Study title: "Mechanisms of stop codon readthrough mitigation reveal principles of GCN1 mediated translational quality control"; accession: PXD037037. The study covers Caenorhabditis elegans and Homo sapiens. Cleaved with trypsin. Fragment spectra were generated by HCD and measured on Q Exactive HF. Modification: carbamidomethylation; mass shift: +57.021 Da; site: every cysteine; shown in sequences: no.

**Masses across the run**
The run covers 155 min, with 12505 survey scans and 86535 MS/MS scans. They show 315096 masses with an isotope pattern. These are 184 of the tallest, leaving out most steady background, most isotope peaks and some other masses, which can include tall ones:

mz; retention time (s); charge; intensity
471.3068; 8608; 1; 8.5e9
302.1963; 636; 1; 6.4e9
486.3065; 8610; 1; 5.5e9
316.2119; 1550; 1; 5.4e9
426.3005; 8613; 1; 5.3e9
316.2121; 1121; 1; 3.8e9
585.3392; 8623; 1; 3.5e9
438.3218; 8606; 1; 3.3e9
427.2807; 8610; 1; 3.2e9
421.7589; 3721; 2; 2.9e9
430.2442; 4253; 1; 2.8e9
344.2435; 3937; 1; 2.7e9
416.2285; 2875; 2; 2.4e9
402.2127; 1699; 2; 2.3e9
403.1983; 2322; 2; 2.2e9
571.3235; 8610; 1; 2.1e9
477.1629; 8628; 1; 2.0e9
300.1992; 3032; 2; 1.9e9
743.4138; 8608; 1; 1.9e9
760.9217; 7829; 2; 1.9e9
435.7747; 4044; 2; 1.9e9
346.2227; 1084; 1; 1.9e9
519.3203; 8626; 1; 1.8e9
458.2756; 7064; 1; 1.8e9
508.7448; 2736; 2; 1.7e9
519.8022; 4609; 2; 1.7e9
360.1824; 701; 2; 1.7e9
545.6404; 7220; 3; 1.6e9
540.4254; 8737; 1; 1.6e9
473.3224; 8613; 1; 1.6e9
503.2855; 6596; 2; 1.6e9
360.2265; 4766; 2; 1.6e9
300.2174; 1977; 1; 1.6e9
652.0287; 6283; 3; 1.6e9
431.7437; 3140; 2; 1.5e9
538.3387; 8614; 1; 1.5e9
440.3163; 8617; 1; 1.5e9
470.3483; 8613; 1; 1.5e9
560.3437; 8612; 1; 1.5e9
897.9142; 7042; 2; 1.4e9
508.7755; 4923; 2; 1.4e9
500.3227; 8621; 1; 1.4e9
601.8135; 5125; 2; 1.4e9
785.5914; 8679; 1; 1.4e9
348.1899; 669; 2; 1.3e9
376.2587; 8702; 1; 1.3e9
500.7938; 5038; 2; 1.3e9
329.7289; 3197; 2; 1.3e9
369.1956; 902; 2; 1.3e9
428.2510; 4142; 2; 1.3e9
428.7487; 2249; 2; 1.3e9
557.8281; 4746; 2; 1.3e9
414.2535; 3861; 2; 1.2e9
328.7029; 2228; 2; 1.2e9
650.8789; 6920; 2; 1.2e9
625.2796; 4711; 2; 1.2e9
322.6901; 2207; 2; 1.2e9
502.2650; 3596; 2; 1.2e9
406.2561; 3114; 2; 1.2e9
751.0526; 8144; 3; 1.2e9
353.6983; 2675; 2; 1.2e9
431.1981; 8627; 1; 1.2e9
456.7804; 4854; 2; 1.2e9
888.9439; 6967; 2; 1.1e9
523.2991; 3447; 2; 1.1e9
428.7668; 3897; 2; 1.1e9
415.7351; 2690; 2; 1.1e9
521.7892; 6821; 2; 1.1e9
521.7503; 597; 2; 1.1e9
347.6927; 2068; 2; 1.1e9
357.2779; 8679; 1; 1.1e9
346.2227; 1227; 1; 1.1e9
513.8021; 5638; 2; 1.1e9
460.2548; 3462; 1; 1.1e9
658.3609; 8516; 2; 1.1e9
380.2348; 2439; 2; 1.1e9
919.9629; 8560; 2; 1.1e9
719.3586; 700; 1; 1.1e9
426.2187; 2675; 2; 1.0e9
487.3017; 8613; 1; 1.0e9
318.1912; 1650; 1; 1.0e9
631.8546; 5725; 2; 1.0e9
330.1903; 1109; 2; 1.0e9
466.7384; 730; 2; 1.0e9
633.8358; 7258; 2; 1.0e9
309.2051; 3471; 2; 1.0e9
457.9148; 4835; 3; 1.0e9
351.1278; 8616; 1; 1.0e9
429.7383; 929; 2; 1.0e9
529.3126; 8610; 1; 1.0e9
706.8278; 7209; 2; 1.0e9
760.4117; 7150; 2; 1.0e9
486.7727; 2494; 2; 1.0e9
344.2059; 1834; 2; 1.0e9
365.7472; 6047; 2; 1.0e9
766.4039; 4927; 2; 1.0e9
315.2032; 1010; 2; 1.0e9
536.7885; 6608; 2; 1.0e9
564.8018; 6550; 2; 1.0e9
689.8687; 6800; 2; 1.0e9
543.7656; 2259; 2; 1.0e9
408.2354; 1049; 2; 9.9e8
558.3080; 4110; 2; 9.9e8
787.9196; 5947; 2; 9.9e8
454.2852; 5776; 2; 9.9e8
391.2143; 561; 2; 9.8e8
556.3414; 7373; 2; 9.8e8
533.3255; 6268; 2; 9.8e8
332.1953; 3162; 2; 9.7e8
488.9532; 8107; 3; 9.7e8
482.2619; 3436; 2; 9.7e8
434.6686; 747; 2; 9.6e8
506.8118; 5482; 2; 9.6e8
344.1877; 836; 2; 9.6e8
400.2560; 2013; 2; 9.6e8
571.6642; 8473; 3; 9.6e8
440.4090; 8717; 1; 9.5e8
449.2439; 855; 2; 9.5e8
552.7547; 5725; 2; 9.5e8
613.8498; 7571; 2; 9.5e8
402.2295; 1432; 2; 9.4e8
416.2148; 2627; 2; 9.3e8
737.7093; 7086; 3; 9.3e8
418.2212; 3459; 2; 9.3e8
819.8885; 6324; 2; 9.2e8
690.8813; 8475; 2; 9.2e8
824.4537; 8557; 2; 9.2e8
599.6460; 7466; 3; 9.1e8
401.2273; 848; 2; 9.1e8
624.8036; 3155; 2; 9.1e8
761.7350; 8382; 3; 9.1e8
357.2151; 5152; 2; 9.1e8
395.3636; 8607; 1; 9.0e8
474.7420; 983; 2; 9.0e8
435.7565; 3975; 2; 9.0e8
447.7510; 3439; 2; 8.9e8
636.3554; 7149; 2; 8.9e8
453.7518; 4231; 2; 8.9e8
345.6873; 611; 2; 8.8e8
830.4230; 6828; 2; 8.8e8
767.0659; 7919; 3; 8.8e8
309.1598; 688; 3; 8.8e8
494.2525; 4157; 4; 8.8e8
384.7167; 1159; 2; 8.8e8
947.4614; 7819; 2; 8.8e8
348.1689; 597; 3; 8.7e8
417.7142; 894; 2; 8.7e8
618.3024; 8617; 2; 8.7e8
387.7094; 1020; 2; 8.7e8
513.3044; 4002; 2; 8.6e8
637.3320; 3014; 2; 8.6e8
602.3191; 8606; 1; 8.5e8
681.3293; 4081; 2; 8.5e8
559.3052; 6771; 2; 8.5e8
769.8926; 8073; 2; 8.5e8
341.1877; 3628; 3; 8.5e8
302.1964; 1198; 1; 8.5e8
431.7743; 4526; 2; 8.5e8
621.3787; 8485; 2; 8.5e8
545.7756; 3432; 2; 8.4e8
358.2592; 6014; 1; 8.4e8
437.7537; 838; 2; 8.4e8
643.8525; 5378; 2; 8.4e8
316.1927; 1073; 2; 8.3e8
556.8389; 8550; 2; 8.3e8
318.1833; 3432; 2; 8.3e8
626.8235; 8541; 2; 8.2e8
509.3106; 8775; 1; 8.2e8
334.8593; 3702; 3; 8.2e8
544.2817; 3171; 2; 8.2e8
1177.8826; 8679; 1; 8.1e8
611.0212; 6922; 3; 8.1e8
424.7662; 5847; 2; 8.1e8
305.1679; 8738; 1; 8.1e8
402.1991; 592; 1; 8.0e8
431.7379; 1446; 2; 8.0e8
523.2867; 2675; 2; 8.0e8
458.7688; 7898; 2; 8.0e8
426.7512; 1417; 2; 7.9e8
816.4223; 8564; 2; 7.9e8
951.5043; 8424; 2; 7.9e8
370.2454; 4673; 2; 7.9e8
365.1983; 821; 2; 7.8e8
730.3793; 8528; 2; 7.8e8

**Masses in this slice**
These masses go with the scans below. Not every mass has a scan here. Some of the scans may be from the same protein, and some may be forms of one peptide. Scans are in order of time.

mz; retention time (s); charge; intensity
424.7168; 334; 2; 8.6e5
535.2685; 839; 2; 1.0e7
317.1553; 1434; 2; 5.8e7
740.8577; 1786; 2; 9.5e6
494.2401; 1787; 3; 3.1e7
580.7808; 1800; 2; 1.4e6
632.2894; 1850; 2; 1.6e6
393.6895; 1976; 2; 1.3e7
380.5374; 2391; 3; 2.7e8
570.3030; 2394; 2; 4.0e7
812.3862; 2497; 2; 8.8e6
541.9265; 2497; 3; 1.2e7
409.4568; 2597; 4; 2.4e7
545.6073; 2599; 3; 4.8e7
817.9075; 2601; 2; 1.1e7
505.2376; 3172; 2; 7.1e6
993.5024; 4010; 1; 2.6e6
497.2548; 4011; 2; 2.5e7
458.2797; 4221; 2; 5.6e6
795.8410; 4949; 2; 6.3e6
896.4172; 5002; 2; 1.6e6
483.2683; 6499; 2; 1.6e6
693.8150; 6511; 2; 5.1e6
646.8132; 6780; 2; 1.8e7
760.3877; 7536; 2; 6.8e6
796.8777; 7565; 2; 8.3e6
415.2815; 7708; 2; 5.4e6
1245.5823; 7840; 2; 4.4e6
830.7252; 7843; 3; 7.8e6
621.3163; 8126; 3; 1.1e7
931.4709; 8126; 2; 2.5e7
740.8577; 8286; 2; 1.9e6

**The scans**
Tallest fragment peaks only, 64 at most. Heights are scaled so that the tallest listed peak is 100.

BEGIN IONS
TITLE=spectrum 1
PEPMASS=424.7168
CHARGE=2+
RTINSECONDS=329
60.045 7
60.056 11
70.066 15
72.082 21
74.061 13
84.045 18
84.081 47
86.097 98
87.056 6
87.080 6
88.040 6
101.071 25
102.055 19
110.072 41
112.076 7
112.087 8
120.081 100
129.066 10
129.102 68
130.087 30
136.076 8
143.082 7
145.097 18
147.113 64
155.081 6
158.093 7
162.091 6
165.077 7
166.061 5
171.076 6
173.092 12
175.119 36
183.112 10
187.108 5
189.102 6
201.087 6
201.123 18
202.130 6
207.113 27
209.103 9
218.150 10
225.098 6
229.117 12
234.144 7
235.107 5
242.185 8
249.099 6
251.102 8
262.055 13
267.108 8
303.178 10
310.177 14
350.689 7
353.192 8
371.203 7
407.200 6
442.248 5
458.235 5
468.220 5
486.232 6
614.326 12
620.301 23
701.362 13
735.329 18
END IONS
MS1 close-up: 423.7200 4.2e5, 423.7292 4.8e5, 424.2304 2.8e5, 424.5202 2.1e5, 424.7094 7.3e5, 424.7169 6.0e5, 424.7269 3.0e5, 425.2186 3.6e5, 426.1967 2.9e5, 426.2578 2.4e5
Ranking:
- FSTAAHSK	confident, 99%
Fragment annotation: 147.113 = y_1 +K; 234.144 = y_2 +S; 371.203 = y_3 +H; 442.248 = y_4 +A; 614.326 = y_6 +TA; 701.362 = y_7 +S; 235.107 = b_2 +FS; 407.200 = b_4 +TA; 129.102 = y_1-18; 130.087 = y_1-17; 353.192 = y_3-18; 207.113 = a_2; 60.045 = immonium S; 74.061 = immonium T; 84.081 = immonium K-17; 110.072 = immonium H; 120.081 = immonium F

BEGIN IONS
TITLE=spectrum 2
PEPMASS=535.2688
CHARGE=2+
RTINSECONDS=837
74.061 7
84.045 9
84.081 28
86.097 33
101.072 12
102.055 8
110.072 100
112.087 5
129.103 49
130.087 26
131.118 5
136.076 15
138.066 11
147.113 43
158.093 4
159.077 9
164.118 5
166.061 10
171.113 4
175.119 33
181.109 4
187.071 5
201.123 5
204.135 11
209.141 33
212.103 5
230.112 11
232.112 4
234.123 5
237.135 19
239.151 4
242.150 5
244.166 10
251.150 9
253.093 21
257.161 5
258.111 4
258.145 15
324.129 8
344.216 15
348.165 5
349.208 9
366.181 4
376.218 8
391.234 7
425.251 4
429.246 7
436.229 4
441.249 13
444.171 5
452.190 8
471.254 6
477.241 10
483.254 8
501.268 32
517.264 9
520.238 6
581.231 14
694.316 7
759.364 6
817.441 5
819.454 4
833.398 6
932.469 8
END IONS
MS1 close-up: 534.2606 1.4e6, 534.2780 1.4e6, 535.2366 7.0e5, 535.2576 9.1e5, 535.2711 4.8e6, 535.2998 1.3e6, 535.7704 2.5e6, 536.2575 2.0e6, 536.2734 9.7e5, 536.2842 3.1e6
Ranking:
- HDAQELTQK	confident, 99%
Fragment annotation: 147.113 = y_1 +K; 376.218 = y_3 +TQ; 817.441 = y_7; 932.469 = y_8 +D; 253.093 = b_2 +HD; 324.129 = b_3 +A; 452.190 = b_4 +Q; 581.231 = b_5 +E; 694.316 = b_6 +L; 129.103 = y_1-18; 130.087 = y_1-17; 257.161 = y_2-18; 258.145 = y_2-17; 444.171 = DAQE internal; 74.061 = immonium T; 84.045 = immonium E-18; 84.081 = immonium K-17; 86.097 = immonium L/I; 101.072 = immonium Q; 102.055 = immonium E; 110.072 = immonium H

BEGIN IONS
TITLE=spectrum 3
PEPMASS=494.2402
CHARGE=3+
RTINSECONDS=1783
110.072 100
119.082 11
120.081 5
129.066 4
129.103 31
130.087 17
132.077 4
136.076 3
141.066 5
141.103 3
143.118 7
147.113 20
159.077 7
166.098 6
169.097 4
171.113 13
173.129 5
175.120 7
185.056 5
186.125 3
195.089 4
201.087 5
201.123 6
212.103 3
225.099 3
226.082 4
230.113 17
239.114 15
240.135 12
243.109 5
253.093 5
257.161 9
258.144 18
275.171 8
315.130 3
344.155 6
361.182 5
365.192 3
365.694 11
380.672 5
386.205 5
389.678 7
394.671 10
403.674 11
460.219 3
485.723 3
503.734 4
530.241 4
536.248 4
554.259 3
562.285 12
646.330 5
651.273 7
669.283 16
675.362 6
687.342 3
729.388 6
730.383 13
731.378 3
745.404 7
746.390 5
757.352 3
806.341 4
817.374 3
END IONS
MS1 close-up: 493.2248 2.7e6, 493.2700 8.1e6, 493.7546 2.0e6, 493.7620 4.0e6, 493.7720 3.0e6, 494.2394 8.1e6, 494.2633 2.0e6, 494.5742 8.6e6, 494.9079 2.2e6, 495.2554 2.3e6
Ranking:
- HTSLDDHLSAEQK	confident, 99%
Fragment annotation: 147.113 = y_1 +K; 275.171 = y_2 +Q; 562.285 = y_5 +SAE; 675.362 = y_6 +L; 239.114 = b_2 +HT; 554.259 = b_5 +SLD; 669.283 = b_6 +D; 806.341 = b_7 +H; 403.674 = b_7^2; 460.219 = b_8^2 +L; 503.734 = b_9^2 +S; 129.103 = y_1-18; 130.087 = y_1-17; 257.161 = y_2-18; 258.144 = y_2-17; 386.205 = y_3-18; 536.248 = b_5-18; 651.273 = b_6-18; 394.671 = b_7-18^2; 530.241 = b_10-18^2; 141.066 = SA-18 internal; 159.077 = SA internal; 173.129 = SL-28 internal; 201.087 = AE internal; 201.123 = SL internal; 225.099 = DH-28 internal; 253.093 = DH internal; 110.072 = immonium H

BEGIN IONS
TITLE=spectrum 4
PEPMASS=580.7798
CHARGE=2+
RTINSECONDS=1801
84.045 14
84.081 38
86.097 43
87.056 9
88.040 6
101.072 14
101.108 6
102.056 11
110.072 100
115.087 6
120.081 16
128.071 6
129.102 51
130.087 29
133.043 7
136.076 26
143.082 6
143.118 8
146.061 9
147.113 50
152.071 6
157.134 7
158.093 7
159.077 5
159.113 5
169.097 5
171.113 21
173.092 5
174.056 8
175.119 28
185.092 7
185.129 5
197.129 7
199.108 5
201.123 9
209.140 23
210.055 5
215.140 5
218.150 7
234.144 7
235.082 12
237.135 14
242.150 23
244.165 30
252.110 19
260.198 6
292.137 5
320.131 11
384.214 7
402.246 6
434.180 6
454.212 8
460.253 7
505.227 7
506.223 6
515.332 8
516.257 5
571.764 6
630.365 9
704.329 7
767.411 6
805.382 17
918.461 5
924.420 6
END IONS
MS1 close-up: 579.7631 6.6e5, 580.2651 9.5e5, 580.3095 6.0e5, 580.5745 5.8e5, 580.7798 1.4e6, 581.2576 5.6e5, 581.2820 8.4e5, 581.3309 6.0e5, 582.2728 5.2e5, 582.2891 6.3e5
Ranking:
- HVEQNVCFK	fairly confident, 90%
Fragment annotation: 147.113 = y_1 +K; 454.212 = y_3 +CF; 924.420 = y_7; 237.135 = b_2 +HV; 129.102 = y_1-18; 130.087 = y_1-17; 209.140 = a_2; 571.764 = p-18^2; 84.045 = immonium E-18; 84.081 = immonium K-17; 87.056 = immonium N; 101.072 = immonium Q; 101.108 = immonium K; 102.056 = immonium E; 110.072 = immonium H; 120.081 = immonium F; 133.043 = immonium C(cam)

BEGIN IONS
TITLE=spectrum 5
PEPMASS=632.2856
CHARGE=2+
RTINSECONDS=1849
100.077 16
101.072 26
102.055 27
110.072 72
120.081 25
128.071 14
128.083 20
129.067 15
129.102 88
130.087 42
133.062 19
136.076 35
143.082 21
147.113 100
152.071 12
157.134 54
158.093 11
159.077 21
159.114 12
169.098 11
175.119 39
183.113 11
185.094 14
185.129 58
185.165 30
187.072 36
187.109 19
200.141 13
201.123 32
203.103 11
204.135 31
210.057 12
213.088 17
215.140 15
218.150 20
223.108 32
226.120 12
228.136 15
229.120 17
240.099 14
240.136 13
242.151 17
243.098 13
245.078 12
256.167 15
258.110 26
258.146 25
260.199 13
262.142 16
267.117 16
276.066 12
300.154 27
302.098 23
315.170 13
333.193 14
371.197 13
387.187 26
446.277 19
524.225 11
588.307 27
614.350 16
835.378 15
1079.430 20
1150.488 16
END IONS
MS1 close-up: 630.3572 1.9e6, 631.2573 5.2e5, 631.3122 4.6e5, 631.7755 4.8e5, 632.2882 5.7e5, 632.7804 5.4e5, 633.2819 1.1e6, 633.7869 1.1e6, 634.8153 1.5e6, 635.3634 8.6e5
Ranking:
- LADESEDVEEK	confident, 99%
Fragment annotation: 147.113 = y_1 +K; 835.378 = y_7; 1079.430 = y_9 +DE; 1150.488 = y_10 +A; 185.129 = b_2 +LA; 300.154 = b_3 +D; 129.102 = y_1-18; 130.087 = y_1-17; 258.146 = y_2-18; 387.187 = y_3-18; 157.134 = a_2; 102.055 = immonium E

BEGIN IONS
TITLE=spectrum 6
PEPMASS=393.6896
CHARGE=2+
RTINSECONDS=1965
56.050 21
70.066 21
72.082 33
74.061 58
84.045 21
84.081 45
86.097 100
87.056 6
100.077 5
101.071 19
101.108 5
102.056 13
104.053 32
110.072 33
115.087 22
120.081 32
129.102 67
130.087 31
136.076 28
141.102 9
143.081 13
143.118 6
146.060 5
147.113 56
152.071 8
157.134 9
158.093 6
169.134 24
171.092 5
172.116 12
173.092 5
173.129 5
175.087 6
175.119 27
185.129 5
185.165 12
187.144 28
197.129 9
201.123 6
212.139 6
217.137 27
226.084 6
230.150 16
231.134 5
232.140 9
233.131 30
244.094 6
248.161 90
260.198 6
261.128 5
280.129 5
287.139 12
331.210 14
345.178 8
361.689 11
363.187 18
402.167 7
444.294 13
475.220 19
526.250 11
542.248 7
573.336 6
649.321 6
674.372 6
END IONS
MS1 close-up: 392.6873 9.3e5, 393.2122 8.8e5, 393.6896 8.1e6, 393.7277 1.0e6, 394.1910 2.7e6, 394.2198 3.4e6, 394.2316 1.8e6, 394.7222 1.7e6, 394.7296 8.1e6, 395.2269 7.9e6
Ranking: unidentified

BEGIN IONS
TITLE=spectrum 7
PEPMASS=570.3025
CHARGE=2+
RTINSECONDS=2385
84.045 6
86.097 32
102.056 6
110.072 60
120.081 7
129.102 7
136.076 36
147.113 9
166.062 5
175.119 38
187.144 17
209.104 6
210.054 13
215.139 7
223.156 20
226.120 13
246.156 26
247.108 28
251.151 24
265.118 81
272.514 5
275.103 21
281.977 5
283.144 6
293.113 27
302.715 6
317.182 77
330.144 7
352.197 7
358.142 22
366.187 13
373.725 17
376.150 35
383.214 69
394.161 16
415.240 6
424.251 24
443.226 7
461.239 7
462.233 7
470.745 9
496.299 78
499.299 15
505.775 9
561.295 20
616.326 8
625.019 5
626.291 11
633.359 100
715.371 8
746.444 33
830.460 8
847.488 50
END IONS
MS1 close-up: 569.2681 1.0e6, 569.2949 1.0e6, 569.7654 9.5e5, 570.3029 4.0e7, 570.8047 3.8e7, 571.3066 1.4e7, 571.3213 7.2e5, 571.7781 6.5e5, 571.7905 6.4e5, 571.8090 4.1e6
Ranking:
- EYTIHIHAR	confident, 99%
Fragment annotation: 175.119 = y_1 +R; 246.156 = y_2 +A; 383.214 = y_3 +H; 496.299 = y_4 +I; 633.359 = y_5 +H; 317.182 = y_5^2; 746.444 = y_6 +I; 373.725 = y_6^2; 847.488 = y_7 +T; 424.251 = y_7^2; 505.775 = y_8^2 +Y; 293.113 = b_2 +EY; 394.161 = b_3 +T; 366.187 = y_3-17; 616.326 = y_5-17; 830.460 = y_7-17; 415.240 = y_7-18^2; 275.103 = b_2-18; 376.150 = b_3-18; 626.291 = b_5-18; 102.056 = a_1; 265.118 = a_2; 561.295 = p-18^2; 187.144 = TI-28 internal; 209.104 = HA internal; 215.139 = TI internal; 223.156 = IH-28 internal; 251.151 = IH internal; 352.197 = TIH internal; 84.045 = immonium E-18; 86.097 = immonium L/I; 110.072 = immonium H; 136.076 = immonium Y

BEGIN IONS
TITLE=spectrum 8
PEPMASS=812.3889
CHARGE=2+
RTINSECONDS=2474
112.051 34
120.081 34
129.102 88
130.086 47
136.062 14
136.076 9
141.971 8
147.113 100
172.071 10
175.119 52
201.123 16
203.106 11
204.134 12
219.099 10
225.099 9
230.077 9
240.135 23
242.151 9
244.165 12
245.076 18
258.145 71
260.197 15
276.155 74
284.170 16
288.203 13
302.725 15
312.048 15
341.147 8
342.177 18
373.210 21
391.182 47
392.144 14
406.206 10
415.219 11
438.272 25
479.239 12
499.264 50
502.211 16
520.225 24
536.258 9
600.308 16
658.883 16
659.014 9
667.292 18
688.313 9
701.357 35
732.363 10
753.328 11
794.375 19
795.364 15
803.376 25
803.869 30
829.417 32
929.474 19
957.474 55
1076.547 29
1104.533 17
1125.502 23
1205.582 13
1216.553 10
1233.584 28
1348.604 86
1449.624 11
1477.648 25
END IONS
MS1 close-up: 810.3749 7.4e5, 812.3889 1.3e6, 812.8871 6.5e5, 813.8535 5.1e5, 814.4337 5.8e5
Ranking:
- RLNDTTQQFEDEK	confident, 99%
Fragment annotation: 147.113 = y_1 +K; 276.155 = y_2 +E; 391.182 = y_3 +D; 520.225 = y_4 +E; 667.292 = y_5 +F; 1125.502 = y_9; 499.264 = b_4; 600.308 = b_5 +T; 701.357 = b_6 +T; 829.417 = b_7 +Q; 957.474 = b_8 +Q; 479.239 = b_8^2; 1104.533 = b_9 +F; 1233.584 = b_10 +E; 1348.604 = b_11 +D; 1477.648 = b_12 +E; 129.102 = y_1-18; 130.086 = y_1-17; 258.145 = y_2-18; 502.211 = y_4-18; 342.177 = b_6-18^2; 406.206 = b_7-18^2; 1216.553 = b_10-17; 929.474 = a_8; 1076.547 = a_9; 1205.582 = a_10; 803.376 = p-18^2; 803.869 = p-17^2; 230.077 = ND internal; 245.076 = ED internal; 392.144 = FED internal; 120.081 = immonium F

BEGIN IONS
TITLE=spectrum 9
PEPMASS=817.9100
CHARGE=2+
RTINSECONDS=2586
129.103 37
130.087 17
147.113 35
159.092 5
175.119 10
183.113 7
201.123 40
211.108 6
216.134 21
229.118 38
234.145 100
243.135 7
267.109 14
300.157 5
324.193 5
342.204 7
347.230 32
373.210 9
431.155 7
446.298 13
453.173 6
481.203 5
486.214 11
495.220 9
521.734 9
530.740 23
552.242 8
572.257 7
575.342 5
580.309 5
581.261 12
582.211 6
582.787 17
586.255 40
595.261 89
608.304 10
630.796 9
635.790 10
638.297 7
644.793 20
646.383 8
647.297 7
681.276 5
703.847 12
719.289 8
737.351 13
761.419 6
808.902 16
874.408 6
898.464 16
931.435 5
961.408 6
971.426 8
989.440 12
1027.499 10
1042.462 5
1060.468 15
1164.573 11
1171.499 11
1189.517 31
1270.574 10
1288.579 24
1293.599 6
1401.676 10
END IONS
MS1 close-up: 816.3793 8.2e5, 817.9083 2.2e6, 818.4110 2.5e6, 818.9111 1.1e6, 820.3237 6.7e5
Ranking:
- EVLEHEHDAEVISK	confident, 99%
Fragment annotation: 147.113 = y_1 +K; 234.145 = y_2 +S; 347.230 = y_3 +I; 446.298 = y_4 +V; 575.342 = y_5 +E; 646.383 = y_6 +A; 898.464 = y_8 +HD; 1027.499 = y_9 +E; 1164.573 = y_10 +H; 582.787 = y_10^2; 1293.599 = y_11 +E; 703.847 = y_12^2 +L; 229.118 = b_2 +EV; 342.204 = b_3 +L; 608.304 = b_5 +EH; 737.351 = b_6 +E; 874.408 = b_7 +H; 989.440 = b_8 +D; 495.220 = b_8^2; 1060.468 = b_9 +A; 530.740 = b_9^2; 1189.517 = b_10 +E; 595.261 = b_10^2; 1288.579 = b_11 +V; 644.793 = b_11^2; 1401.676 = b_12 +I; 129.103 = y_1-18; 130.087 = y_1-17; 216.134 = y_2-18; 638.297 = y_11-18^2; 211.108 = b_2-18; 324.193 = b_3-18; 971.426 = b_8-18; 486.214 = b_8-18^2; 1042.462 = b_9-18; 521.734 = b_9-18^2; 1171.499 = b_10-18; 586.255 = b_10-18^2; 1270.574 = b_11-18; 635.790 = b_11-18^2; 201.123 = a_2; 580.309 = a_5; 808.902 = p-18^2; 243.135 = LE internal; 267.109 = EH internal; 300.157 = AEV internal; 453.173 = EHDA internal

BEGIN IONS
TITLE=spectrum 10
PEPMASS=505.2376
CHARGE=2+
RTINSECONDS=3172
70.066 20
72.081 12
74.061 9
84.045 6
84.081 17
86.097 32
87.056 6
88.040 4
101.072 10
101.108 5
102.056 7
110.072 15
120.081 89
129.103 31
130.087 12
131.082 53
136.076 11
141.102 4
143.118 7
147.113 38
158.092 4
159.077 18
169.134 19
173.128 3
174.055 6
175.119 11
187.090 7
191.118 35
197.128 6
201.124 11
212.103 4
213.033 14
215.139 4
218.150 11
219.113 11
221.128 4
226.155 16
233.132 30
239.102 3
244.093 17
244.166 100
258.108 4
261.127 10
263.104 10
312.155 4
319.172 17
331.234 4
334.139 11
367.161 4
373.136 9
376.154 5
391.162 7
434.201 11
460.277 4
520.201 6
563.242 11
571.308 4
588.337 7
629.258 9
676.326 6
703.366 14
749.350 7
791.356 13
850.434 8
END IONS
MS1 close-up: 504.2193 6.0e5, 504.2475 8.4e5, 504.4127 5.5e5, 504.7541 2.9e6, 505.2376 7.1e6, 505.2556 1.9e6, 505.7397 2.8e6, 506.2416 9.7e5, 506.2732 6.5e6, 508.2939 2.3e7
Ranking:
- M[Oxidation]LDQFDPK	fairly confident, 95%
Fragment annotation: 147.113 = y_1 +K; 244.166 = y_2 +P; 749.350 = y_6; 261.127 = b_2 +M[Oxidation]L; 376.154 = b_3 +D; 129.103 = y_1-18; 130.087 = y_1-17; 226.155 = y_2-18; 197.128 = b_2-64; 312.155 = b_3-64; 233.132 = a_2; 391.162 = DQF internal; 70.066 = immonium P; 84.045 = immonium Q-17; 84.081 = immonium K-17; 86.097 = immonium L/I; 88.040 = immonium D; 101.072 = immonium Q; 101.108 = immonium K; 120.081 = immonium F

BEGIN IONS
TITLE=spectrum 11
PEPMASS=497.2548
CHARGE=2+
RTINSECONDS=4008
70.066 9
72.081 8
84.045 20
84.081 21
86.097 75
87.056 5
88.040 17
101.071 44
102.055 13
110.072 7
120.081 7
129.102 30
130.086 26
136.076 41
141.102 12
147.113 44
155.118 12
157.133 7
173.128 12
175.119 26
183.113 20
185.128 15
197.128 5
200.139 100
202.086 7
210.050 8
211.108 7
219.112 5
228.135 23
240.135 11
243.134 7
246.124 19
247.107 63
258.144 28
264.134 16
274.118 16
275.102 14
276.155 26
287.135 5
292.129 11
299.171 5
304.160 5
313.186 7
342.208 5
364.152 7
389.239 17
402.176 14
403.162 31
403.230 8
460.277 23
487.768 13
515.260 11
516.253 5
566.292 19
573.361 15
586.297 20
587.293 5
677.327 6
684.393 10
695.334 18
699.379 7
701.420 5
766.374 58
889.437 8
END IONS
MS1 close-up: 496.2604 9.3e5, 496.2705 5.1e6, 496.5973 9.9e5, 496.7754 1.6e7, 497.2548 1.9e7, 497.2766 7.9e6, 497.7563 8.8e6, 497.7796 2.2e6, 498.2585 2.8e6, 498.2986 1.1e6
Ranking:
- NLAEYVER	confident, 99%
Fragment annotation: 175.119 = y_1 +R; 304.160 = y_2 +E; 403.230 = y_3 +V; 566.292 = y_4 +Y; 695.334 = y_5 +E; 766.374 = y_6 +A; 228.135 = b_2 +NL; 299.171 = b_3 +A; 287.135 = y_2-17; 677.327 = y_5-18; 211.108 = b_2-17; 87.056 = a_1; 200.139 = a_2; 364.152 = AEY internal; 72.081 = immonium V; 84.045 = immonium E-18; 86.097 = immonium L/I; 102.055 = immonium E; 136.076 = immonium Y

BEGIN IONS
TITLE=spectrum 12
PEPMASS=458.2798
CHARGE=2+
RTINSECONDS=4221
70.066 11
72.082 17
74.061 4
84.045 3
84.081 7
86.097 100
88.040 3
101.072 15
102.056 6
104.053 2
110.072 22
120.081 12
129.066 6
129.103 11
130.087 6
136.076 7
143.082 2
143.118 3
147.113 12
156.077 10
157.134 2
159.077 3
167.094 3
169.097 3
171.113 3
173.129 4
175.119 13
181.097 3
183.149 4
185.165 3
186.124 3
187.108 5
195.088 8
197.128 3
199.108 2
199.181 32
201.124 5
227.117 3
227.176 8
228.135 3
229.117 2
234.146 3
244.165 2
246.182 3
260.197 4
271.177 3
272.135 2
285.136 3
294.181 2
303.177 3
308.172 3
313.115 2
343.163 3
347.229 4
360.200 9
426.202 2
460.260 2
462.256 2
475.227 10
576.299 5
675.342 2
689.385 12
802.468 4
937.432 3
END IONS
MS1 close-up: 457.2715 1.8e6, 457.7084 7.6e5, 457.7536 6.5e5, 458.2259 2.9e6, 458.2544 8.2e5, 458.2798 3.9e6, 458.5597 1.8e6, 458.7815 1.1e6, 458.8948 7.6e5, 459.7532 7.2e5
Ranking:
- LLINDTVK	confident, 98%
Fragment annotation: 147.113 = y_1 +K; 246.182 = y_2 +V; 347.229 = y_3 +T; 462.256 = y_4 +D; 576.299 = y_5 +N; 689.385 = y_6 +I; 802.468 = y_7 +L; 227.176 = b_2 +LL; 129.103 = y_1-18; 130.087 = y_1-17; 199.181 = a_2; 173.129 = TV-28 internal; 201.124 = TV internal; 228.135 = IN internal; 343.163 = IND internal; 72.082 = immonium V; 74.061 = immonium T; 84.081 = immonium K-17; 86.097 = immonium L/I; 88.040 = immonium D

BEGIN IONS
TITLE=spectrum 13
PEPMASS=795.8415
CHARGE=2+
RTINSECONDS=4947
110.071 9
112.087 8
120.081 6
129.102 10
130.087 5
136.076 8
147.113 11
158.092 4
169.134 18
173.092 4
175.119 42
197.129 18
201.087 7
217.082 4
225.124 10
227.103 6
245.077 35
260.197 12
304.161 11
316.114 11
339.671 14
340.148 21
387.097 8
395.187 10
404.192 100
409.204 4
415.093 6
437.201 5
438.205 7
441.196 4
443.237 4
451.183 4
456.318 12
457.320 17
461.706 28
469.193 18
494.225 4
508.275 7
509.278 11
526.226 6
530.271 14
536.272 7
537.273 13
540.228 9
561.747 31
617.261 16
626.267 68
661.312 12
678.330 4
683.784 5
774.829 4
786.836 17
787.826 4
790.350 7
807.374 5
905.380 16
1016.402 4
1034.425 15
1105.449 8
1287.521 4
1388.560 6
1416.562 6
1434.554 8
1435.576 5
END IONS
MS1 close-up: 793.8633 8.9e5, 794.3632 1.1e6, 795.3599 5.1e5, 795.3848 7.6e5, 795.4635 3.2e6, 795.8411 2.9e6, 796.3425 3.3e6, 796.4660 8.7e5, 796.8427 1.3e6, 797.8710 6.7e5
Ranking:
- [Gln->pyro-Glu]-QLDEAEDEMSRER	confident, 99%
Fragment annotation: 175.119 = y_1 +R; 304.161 = y_2 +E; 678.330 = y_5 +MSR; 807.374 = y_6 +E; 404.192 = y_6^2; 461.706 = y_7^2 +D; 526.226 = y_8^2 +E; 561.747 = y_9^2 +A; 626.267 = y_10^2 +E; 683.784 = y_11^2 +D; 225.124 = b_2 +[Gln->pyro-Glu]-QL; 340.148 = b_3 +D; 469.193 = b_4 +E; 540.228 = b_5 +A; 1287.521 = b_11; 1416.562 = b_12 +E; 158.092 = y_1-17; 443.237 = y_3-17; 530.271 = y_4-17; 661.312 = y_5-17; 790.350 = y_6-17; 395.187 = y_6-18^2; 905.380 = y_7-17; 1034.425 = y_8-17; 1105.449 = y_9-17; 617.261 = y_10-18^2; 451.183 = b_4-18; 197.129 = a_2; 441.196 = a_4; 1388.560 = a_12; 786.836 = p-18^2; 173.092 = EA-28 internal; 201.087 = EA internal; 217.082 = DE-28 internal; 245.077 = DE internal; 316.114 = DEA internal; 112.087 = immonium R-17

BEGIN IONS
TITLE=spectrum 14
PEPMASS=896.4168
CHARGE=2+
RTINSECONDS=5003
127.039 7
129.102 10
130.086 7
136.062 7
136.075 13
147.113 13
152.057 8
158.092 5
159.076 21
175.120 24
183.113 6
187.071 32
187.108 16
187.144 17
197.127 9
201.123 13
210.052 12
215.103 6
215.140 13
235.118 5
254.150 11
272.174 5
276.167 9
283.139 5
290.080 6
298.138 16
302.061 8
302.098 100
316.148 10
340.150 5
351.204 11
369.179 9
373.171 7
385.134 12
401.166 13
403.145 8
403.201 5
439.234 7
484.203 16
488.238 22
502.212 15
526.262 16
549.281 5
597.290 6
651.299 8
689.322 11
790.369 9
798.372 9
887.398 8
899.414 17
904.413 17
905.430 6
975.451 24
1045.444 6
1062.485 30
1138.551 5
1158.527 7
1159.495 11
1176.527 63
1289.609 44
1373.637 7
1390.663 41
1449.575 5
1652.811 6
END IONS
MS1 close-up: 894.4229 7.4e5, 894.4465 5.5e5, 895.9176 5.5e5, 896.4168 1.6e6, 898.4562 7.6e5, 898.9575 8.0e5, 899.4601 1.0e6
Ranking:
- DADVTLNSANTYSYTR selected as M+1	confident, 99%
Fragment annotation: 175.120 = y_1 +R; 276.167 = y_2 +T; 439.234 = y_3 +Y; 526.262 = y_4 +S; 689.322 = y_5 +Y; 790.369 = y_6 +T; 904.413 = y_7 +N; 975.451 = y_8 +A; 488.238 = y_8^2; 1062.485 = y_9 +S; 1176.527 = y_10 +N; 1289.609 = y_11 +L; 1390.663 = y_12 +T; 187.071 = b_2 +DA; 302.098 = b_3 +D; 401.166 = b_4 +V; 502.212 = b_5 +T; 887.398 = b_9; 158.092 = y_1-17; 1045.444 = y_9-17; 1158.527 = y_10-18; 1159.495 = y_10-17; 1373.637 = y_12-17; 484.203 = b_5-18; 597.290 = b_6-18; 798.372 = b_8-18; 159.076 = a_2; 373.171 = a_4; 183.113 = VT-18 internal; 187.108 = DV-28 internal; 187.144 = TL-28 internal; 197.127 = TL-18 internal; 201.123 = VT internal; 215.103 = DV internal; 215.140 = TL internal; 298.138 = DVT-18 internal; 316.148 = DVT internal; 136.075 = immonium Y

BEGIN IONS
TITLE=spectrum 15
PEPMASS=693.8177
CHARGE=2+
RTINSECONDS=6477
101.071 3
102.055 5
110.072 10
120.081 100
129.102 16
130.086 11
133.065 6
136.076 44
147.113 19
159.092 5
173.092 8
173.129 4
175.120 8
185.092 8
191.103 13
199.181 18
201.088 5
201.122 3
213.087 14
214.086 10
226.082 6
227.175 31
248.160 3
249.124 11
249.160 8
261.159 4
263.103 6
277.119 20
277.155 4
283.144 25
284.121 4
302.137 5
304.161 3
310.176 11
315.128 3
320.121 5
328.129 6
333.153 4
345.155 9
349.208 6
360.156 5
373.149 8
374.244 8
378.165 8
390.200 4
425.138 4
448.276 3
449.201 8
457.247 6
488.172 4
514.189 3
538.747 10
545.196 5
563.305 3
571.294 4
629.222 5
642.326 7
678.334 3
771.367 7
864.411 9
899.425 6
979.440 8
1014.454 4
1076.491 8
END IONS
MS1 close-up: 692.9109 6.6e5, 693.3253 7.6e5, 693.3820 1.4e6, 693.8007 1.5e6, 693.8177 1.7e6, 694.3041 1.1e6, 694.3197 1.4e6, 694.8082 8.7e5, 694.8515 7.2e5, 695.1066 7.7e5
Ranking:
- FYPDWDDVTTK	confident, 99%
Fragment annotation: 147.113 = y_1 +K; 248.160 = y_2 +T; 349.208 = y_3 +T; 448.276 = y_4 +V; 563.305 = y_5 +D; 678.334 = y_6 +D; 864.411 = y_7 +W; 979.440 = y_8 +D; 1076.491 = y_9 +P; 538.747 = y_9^2; 129.102 = y_1-18; 130.086 = y_1-17; 283.144 = a_2; 173.129 = VT-28 internal; 185.092 = PD-28 internal; 201.122 = VT internal; 213.087 = PD internal; 629.222 = PDWDD internal; 120.081 = immonium F; 136.076 = immonium Y; 159.092 = immonium W

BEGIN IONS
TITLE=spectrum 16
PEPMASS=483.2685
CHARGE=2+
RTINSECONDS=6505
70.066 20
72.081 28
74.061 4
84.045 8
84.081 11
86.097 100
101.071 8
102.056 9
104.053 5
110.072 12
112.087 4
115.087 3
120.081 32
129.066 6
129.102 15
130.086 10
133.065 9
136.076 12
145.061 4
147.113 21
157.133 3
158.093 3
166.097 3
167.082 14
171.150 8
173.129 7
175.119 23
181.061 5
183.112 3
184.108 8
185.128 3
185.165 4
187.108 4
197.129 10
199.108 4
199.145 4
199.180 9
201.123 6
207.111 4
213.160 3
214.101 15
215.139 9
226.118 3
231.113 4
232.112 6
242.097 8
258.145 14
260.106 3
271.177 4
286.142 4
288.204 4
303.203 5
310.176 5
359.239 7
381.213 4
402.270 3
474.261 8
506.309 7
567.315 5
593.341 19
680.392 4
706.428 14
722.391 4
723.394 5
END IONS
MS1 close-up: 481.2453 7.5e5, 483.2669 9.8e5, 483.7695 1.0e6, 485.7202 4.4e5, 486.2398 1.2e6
Ranking:
- QMLSFAIR	confident, 99%
Fragment annotation: 175.119 = y_1 +R; 288.204 = y_2 +I; 359.239 = y_3 +A; 506.309 = y_4 +F; 593.341 = y_5 +S; 706.428 = y_6 +L; 260.106 = b_2 +QM; 158.093 = y_1-17; 271.177 = y_2-17; 242.097 = b_2-18; 101.071 = a_1; 232.112 = a_2; 474.261 = p-18^2; 157.133 = AI-28 internal; 173.129 = LS-28 internal; 183.112 = LS-18 internal; 185.128 = AI internal; 201.123 = LS internal; 84.045 = immonium Q-17; 86.097 = immonium L/I; 104.053 = immonium M; 112.087 = immonium R-17; 120.081 = immonium F

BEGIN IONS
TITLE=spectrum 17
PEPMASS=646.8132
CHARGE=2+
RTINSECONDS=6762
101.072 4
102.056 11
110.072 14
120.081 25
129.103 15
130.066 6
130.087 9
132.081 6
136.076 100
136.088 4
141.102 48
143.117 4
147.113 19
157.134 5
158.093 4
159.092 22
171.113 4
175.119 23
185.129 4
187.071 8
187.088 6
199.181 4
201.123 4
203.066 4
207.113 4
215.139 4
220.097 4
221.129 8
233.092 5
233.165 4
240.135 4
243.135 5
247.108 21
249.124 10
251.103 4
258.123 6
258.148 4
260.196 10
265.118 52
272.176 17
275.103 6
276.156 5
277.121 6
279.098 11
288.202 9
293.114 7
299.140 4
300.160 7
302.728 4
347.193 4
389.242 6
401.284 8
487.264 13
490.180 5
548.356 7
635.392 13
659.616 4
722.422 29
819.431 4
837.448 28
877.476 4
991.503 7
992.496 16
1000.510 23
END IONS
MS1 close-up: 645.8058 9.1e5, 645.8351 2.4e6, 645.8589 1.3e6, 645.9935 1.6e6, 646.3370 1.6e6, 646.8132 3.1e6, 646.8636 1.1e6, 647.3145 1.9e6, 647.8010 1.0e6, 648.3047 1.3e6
Ranking:
- EYYDSSFILR	confident, 99%
Fragment annotation: 175.119 = y_1 +R; 288.202 = y_2 +L; 401.284 = y_3 +I; 548.356 = y_4 +F; 635.392 = y_5 +S; 722.422 = y_6 +S; 837.448 = y_7 +D; 1000.510 = y_8 +Y; 293.114 = b_2 +EY; 158.093 = y_1-17; 819.431 = y_7-18; 275.103 = b_2-18; 102.056 = a_1; 265.118 = a_2; 203.066 = DS internal; 251.103 = YD-28 internal; 279.098 = YD internal; 120.081 = immonium F; 136.076 = immonium Y

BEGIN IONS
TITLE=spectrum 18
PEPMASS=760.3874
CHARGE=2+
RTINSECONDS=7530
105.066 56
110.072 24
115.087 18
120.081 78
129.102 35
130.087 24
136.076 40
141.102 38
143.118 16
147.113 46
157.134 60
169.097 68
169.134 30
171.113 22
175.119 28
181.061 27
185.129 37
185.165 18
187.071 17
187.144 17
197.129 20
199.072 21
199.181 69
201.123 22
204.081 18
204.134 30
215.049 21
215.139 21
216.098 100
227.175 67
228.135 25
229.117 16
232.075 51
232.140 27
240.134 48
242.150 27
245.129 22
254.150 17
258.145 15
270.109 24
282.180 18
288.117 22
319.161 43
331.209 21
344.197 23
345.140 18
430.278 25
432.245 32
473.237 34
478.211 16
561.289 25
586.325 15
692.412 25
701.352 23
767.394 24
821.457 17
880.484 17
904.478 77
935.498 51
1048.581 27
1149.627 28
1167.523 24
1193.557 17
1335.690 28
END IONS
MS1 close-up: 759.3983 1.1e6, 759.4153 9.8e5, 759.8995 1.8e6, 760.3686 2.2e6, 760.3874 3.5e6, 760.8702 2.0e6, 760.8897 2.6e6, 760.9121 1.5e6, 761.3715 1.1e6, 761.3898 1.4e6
Ranking:
- SQEGTLPFVELN[Deamidated]GK	confident, 99%
Fragment annotation: 147.113 = y_1 +K; 204.134 = y_2 +G; 319.161 = y_3 +N[Deamidated]; 432.245 = y_4 +L; 561.289 = y_5 +E; 904.478 = y_8 +PFV; 216.098 = b_2 +SQ; 345.140 = b_3 +E; 129.102 = y_1-18; 130.087 = y_1-17; 199.072 = b_2-17; 270.109 = EGT-18 internal; 288.117 = EGT internal; 344.197 = PFV internal; 473.237 = PFVE internal; 586.325 = PFVEL internal; 701.352 = PFVELN[Deamidated] internal; 120.081 = immonium F

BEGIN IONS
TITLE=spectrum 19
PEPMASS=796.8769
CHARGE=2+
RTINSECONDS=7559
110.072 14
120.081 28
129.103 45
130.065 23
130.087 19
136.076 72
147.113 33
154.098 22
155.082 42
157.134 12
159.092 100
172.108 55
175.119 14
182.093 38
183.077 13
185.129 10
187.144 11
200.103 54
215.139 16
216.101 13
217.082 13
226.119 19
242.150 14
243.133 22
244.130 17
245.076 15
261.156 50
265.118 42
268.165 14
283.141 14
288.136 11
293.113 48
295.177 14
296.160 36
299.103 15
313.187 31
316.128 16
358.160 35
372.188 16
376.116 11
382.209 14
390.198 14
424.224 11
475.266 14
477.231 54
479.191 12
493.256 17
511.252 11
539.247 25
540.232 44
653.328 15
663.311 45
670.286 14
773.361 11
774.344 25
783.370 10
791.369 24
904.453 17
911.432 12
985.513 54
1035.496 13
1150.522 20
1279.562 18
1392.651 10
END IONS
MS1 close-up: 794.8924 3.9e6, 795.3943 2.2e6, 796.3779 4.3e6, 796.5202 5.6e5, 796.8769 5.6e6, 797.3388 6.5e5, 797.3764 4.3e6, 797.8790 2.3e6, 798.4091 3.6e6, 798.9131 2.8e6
Ranking:
- QALEDMIQWSENK selected as M+1	fairly confident, 90%
Fragment annotation: 147.113 = y_1 +K; 261.156 = y_2 +N; 390.198 = y_3 +E; 477.231 = y_4 +S; 663.311 = y_5 +W; 791.369 = y_6 +Q; 904.453 = y_7 +I; 1035.496 = y_8 +M; 1150.522 = y_9 +D; 1279.562 = y_10 +E; 1392.651 = y_11 +L; 200.103 = b_2 +QA; 313.187 = b_3 +L; 129.103 = y_1-18; 130.087 = y_1-17; 244.130 = y_2-17; 372.188 = y_3-18; 773.361 = y_6-18; 774.344 = y_6-17; 182.093 = b_2-18; 183.077 = b_2-17; 295.177 = b_3-18; 296.160 = b_3-17; 424.224 = b_4-18; 539.247 = b_5-18; 540.232 = b_5-17; 670.286 = b_6-18; 783.370 = b_7-18; 911.432 = b_8-18; 172.108 = a_2; 157.134 = AL-28 internal; 185.129 = AL internal; 215.139 = LE-28 internal; 217.082 = SE internal; 242.150 = IQ internal; 243.133 = LE internal; 245.076 = ED internal; 358.160 = LED internal; 376.116 = EDM internal; 159.092 = immonium W

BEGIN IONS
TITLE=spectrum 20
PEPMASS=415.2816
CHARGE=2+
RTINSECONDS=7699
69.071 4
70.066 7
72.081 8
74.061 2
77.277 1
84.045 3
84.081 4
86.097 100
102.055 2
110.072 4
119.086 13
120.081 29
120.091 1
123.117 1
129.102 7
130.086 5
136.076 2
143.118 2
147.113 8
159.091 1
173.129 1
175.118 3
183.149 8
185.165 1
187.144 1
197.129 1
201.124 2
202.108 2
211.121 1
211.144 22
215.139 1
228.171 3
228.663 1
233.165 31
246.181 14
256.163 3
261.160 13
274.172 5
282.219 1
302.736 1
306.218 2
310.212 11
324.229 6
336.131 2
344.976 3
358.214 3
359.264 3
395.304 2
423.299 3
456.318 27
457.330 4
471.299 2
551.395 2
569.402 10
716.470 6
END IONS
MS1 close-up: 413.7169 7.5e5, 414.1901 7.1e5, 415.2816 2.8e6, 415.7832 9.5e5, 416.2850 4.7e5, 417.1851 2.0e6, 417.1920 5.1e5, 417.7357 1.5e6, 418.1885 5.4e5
Ranking:
- IFLPLVK	confident, 99%
Fragment annotation: 147.113 = y_1 +K; 246.181 = y_2 +V; 359.264 = y_3 +L; 456.318 = y_4 +P; 228.663 = y_4^2; 569.402 = y_5 +L; 716.470 = y_6 +F; 261.160 = b_2 +IF; 471.299 = b_4 +LP; 129.102 = y_1-18; 130.086 = y_1-17; 228.171 = y_2-18; 233.165 = a_2; 183.149 = LP-28 internal; 211.144 = LP internal; 310.212 = PLV internal; 324.229 = LPL internal; 358.214 = FLP internal; 423.299 = LPLV internal; 70.066 = immonium P; 72.081 = immonium V; 84.081 = immonium K-17; 86.097 = immonium L/I; 120.081 = immonium F

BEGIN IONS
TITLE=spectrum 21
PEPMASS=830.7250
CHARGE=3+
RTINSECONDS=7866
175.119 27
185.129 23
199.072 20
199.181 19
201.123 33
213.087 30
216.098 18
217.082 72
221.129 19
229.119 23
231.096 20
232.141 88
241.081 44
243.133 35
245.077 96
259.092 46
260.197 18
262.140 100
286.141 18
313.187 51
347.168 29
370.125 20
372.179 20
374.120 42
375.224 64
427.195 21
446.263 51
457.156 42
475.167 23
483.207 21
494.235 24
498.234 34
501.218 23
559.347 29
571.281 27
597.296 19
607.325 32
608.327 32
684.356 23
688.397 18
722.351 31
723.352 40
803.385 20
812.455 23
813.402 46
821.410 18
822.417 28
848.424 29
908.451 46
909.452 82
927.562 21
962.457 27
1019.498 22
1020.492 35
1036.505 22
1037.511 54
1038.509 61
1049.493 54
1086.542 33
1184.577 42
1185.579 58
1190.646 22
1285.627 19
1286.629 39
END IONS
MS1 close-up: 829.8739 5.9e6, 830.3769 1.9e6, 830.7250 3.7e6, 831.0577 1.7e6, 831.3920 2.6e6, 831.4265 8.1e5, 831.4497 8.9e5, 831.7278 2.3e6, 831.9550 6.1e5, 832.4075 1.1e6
Ranking:
- IAQLEEELEEEQSNCELAIDK	confident, 99%
Fragment annotation: 262.140 = y_2 +DK; 375.224 = y_3 +I; 446.263 = y_4 +A; 559.347 = y_5 +L; 688.397 = y_6 +E; 848.424 = y_7 +C; 962.457 = y_8 +N; 1049.493 = y_9 +S; 185.129 = b_2 +IA; 313.187 = b_3 +Q; 684.356 = b_6 +LEE; 813.402 = b_7 +E; 1184.577 = b_10 +LEE; 909.452 = b_8-17; 1037.511 = b_9-18; 1038.509 = b_9-17; 372.179 = LEE internal; 501.218 = LEEE internal; 1185.579 = b_10+i
Probably mixed in: DEETFQSVDLFDGR (2+), giving 175.119 = y_1; 232.141 = y_2; 245.077 = b_2; 347.168 = y_3; 374.120 = b_3; 475.167 = b_4; 494.235 = y_4; 607.325 = y_5; 722.351 = y_6; 908.451 = y_8; 1036.505 = y_9

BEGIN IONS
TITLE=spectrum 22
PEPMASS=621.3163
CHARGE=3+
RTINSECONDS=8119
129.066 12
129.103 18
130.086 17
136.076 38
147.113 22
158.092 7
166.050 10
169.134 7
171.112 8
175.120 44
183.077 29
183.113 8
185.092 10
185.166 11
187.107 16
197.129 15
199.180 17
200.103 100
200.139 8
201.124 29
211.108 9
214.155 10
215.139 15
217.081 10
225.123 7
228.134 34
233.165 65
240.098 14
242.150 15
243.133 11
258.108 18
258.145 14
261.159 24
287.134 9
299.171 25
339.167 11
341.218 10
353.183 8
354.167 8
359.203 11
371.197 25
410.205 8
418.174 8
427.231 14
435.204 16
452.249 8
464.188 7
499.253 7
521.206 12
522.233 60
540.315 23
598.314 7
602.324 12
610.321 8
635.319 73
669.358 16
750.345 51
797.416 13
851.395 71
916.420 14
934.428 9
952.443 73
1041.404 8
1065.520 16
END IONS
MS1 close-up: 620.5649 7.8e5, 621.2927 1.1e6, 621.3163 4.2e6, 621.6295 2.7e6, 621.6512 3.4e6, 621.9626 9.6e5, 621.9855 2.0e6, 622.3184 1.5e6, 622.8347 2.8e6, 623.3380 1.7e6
Ranking:
- AQVQLEQITTDLSMER	confident, 99%
Fragment annotation: 175.120 = y_1 +R; 435.204 = y_3 +ME; 522.233 = y_4 +S; 635.319 = y_5 +L; 750.345 = y_6 +D; 851.395 = y_7 +T; 952.443 = y_8 +T; 1065.520 = y_9 +I; 200.103 = b_2 +AQ; 299.171 = b_3 +V; 427.231 = b_4 +Q; 540.315 = b_5 +L; 669.358 = b_6 +E; 797.416 = b_7 +Q; 158.092 = y_1-17; 287.134 = y_2-17; 418.174 = y_3-17; 934.428 = y_8-18; 183.077 = b_2-17; 410.205 = b_4-17; 183.113 = LS-18 internal; 197.129 = IT-18 internal; 200.139 = QV-28 internal; 201.124 = LS internal; 214.155 = QL-28 internal; 215.139 = IT internal; 217.081 = TD internal; 225.123 = LE-18 internal; 228.134 = QV internal; 240.098 = EQ-18 internal; 242.150 = QL internal; 243.133 = LE internal; 258.108 = EQ internal; 341.218 = VQL internal; 499.253 = QLEQ internal

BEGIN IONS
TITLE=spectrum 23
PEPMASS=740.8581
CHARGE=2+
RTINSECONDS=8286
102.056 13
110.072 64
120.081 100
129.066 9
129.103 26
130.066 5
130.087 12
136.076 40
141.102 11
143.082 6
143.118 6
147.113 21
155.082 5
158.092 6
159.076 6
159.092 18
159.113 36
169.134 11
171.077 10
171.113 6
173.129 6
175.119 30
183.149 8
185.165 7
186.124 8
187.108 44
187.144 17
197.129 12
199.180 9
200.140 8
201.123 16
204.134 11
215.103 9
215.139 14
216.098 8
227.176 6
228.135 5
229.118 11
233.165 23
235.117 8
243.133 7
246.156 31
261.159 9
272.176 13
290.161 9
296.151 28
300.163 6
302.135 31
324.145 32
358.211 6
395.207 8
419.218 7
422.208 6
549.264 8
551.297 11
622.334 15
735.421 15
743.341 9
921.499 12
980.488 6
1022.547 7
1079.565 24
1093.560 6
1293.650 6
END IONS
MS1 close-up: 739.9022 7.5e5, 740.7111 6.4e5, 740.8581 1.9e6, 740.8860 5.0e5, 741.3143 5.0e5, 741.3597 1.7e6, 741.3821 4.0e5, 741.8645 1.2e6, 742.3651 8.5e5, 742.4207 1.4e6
Ranking:
- HWIFNVFDAM[Oxidation]GK	fairly confident, 90%
Fragment annotation: 147.113 = y_1 +K; 204.134 = y_2 +G; 422.208 = y_4 +AM[Oxidation]; 324.145 = b_2 +HW; 129.103 = y_1-18; 130.087 = y_1-17; 186.124 = y_2-18; 187.108 = y_2-17; 358.211 = y_4-64; 980.488 = y_9-64; 1093.560 = y_10-64; 419.218 = b_3-18; 296.151 = a_2; 110.072 = immonium H; 120.081 = immonium F; 159.092 = immonium W

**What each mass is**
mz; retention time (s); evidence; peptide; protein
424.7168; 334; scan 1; FSTAAHSK; C14C10.5
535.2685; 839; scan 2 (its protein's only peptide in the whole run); HDAQELTQK; C27F2.9 (rests on one peptide)
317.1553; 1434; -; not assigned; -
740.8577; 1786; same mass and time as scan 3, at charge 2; HTSLDDHLSAEQK; faxc-2
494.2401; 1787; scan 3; HTSLDDHLSAEQK; faxc-2
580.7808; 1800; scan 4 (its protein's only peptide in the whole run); HVEQNVCFK; nas-37 (rests on one peptide)
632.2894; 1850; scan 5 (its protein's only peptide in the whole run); LADESEDVEEK; Serine-rich adhesin for platelets (A0A5E4LZG5) (rests on one peptide)
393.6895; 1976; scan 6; not assigned; -
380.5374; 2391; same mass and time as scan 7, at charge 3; EYTIHIHAR; rpl-31
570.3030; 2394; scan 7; EYTIHIHAR; rpl-31
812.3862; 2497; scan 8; RLNDTTQQFEDEK; nmy-1
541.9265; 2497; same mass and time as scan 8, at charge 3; RLNDTTQQFEDEK; nmy-1
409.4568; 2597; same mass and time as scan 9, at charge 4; EVLEHEHDAEVISK; mpc-1
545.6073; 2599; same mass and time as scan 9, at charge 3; EVLEHEHDAEVISK; mpc-1
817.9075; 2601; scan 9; EVLEHEHDAEVISK; mpc-1
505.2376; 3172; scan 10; M[Oxidation]LDQFDPK; faxc-2
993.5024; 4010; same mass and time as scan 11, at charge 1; NLAEYVER; faxc-2
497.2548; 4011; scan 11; NLAEYVER; faxc-2
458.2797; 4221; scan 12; LLINDTVK; C14C10.5
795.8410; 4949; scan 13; [Gln->pyro-Glu]-QLDEAEDEMSRER; nmy-1
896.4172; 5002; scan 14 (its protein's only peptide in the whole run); DADVTLNSANTYSYTR selected as M+1; C27F2.9 (rests on one peptide)
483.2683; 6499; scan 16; QMLSFAIR; nrf-6
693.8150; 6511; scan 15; FYPDWDDVTTK; faxc-2
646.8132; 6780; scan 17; EYYDSSFILR; faxc-2
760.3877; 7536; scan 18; SQEGTLPFVELN[Deamidated]GK; faxc-2
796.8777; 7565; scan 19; QALEDMIQWSENK selected as M+1; -
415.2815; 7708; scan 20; IFLPLVK; C14C10.5
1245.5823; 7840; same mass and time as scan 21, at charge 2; IAQLEEELEEEQSNCELAIDK; nmy-1
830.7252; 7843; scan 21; IAQLEEELEEEQSNCELAIDK; nmy-1
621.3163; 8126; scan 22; AQVQLEQITTDLSMER; nmy-1
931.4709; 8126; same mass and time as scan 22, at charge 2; AQVQLEQITTDLSMER; nmy-1
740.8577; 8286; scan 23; HWIFNVFDAM[Oxidation]GK; nrf-6

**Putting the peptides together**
- Scans 1, 12 and 20: 3 peptides of Proteasome activator complex subunit 4 (C14C10.5, Q17971). These scans cover residues 146-152, 1242-1249 and 1811-1818 of its 1908 residues.
- Scans 2 and 14: 2 peptides of JmjC domain-containing protein (C27F2.9, Q95QU1). These scans cover residues 42-50 and 87-102 of its 260 residues.
- Scans 3, 10, 11, 15, 17 and 18: 6 peptides of Failed axon connections homolog (faxc-2, Q9NAG5). These scans cover residues 102-125, 133-145, 174-181, 278-285 and 290-300 of its 321 residues.
- Scans 8, 13, 21 and 22: 4 peptides of Myosin-11 (nmy-1, Q20641). These scans cover residues 1732-1752, 1756-1771, 1844-1856 and 1879-1891 of its 1963 residues.
- Scans 16 and 23: 2 peptides of Nose resistant to fluoxetine protein 6 (nrf-6, Q09225). These scans cover residues 152-163 and 267-274 of its 822 residues.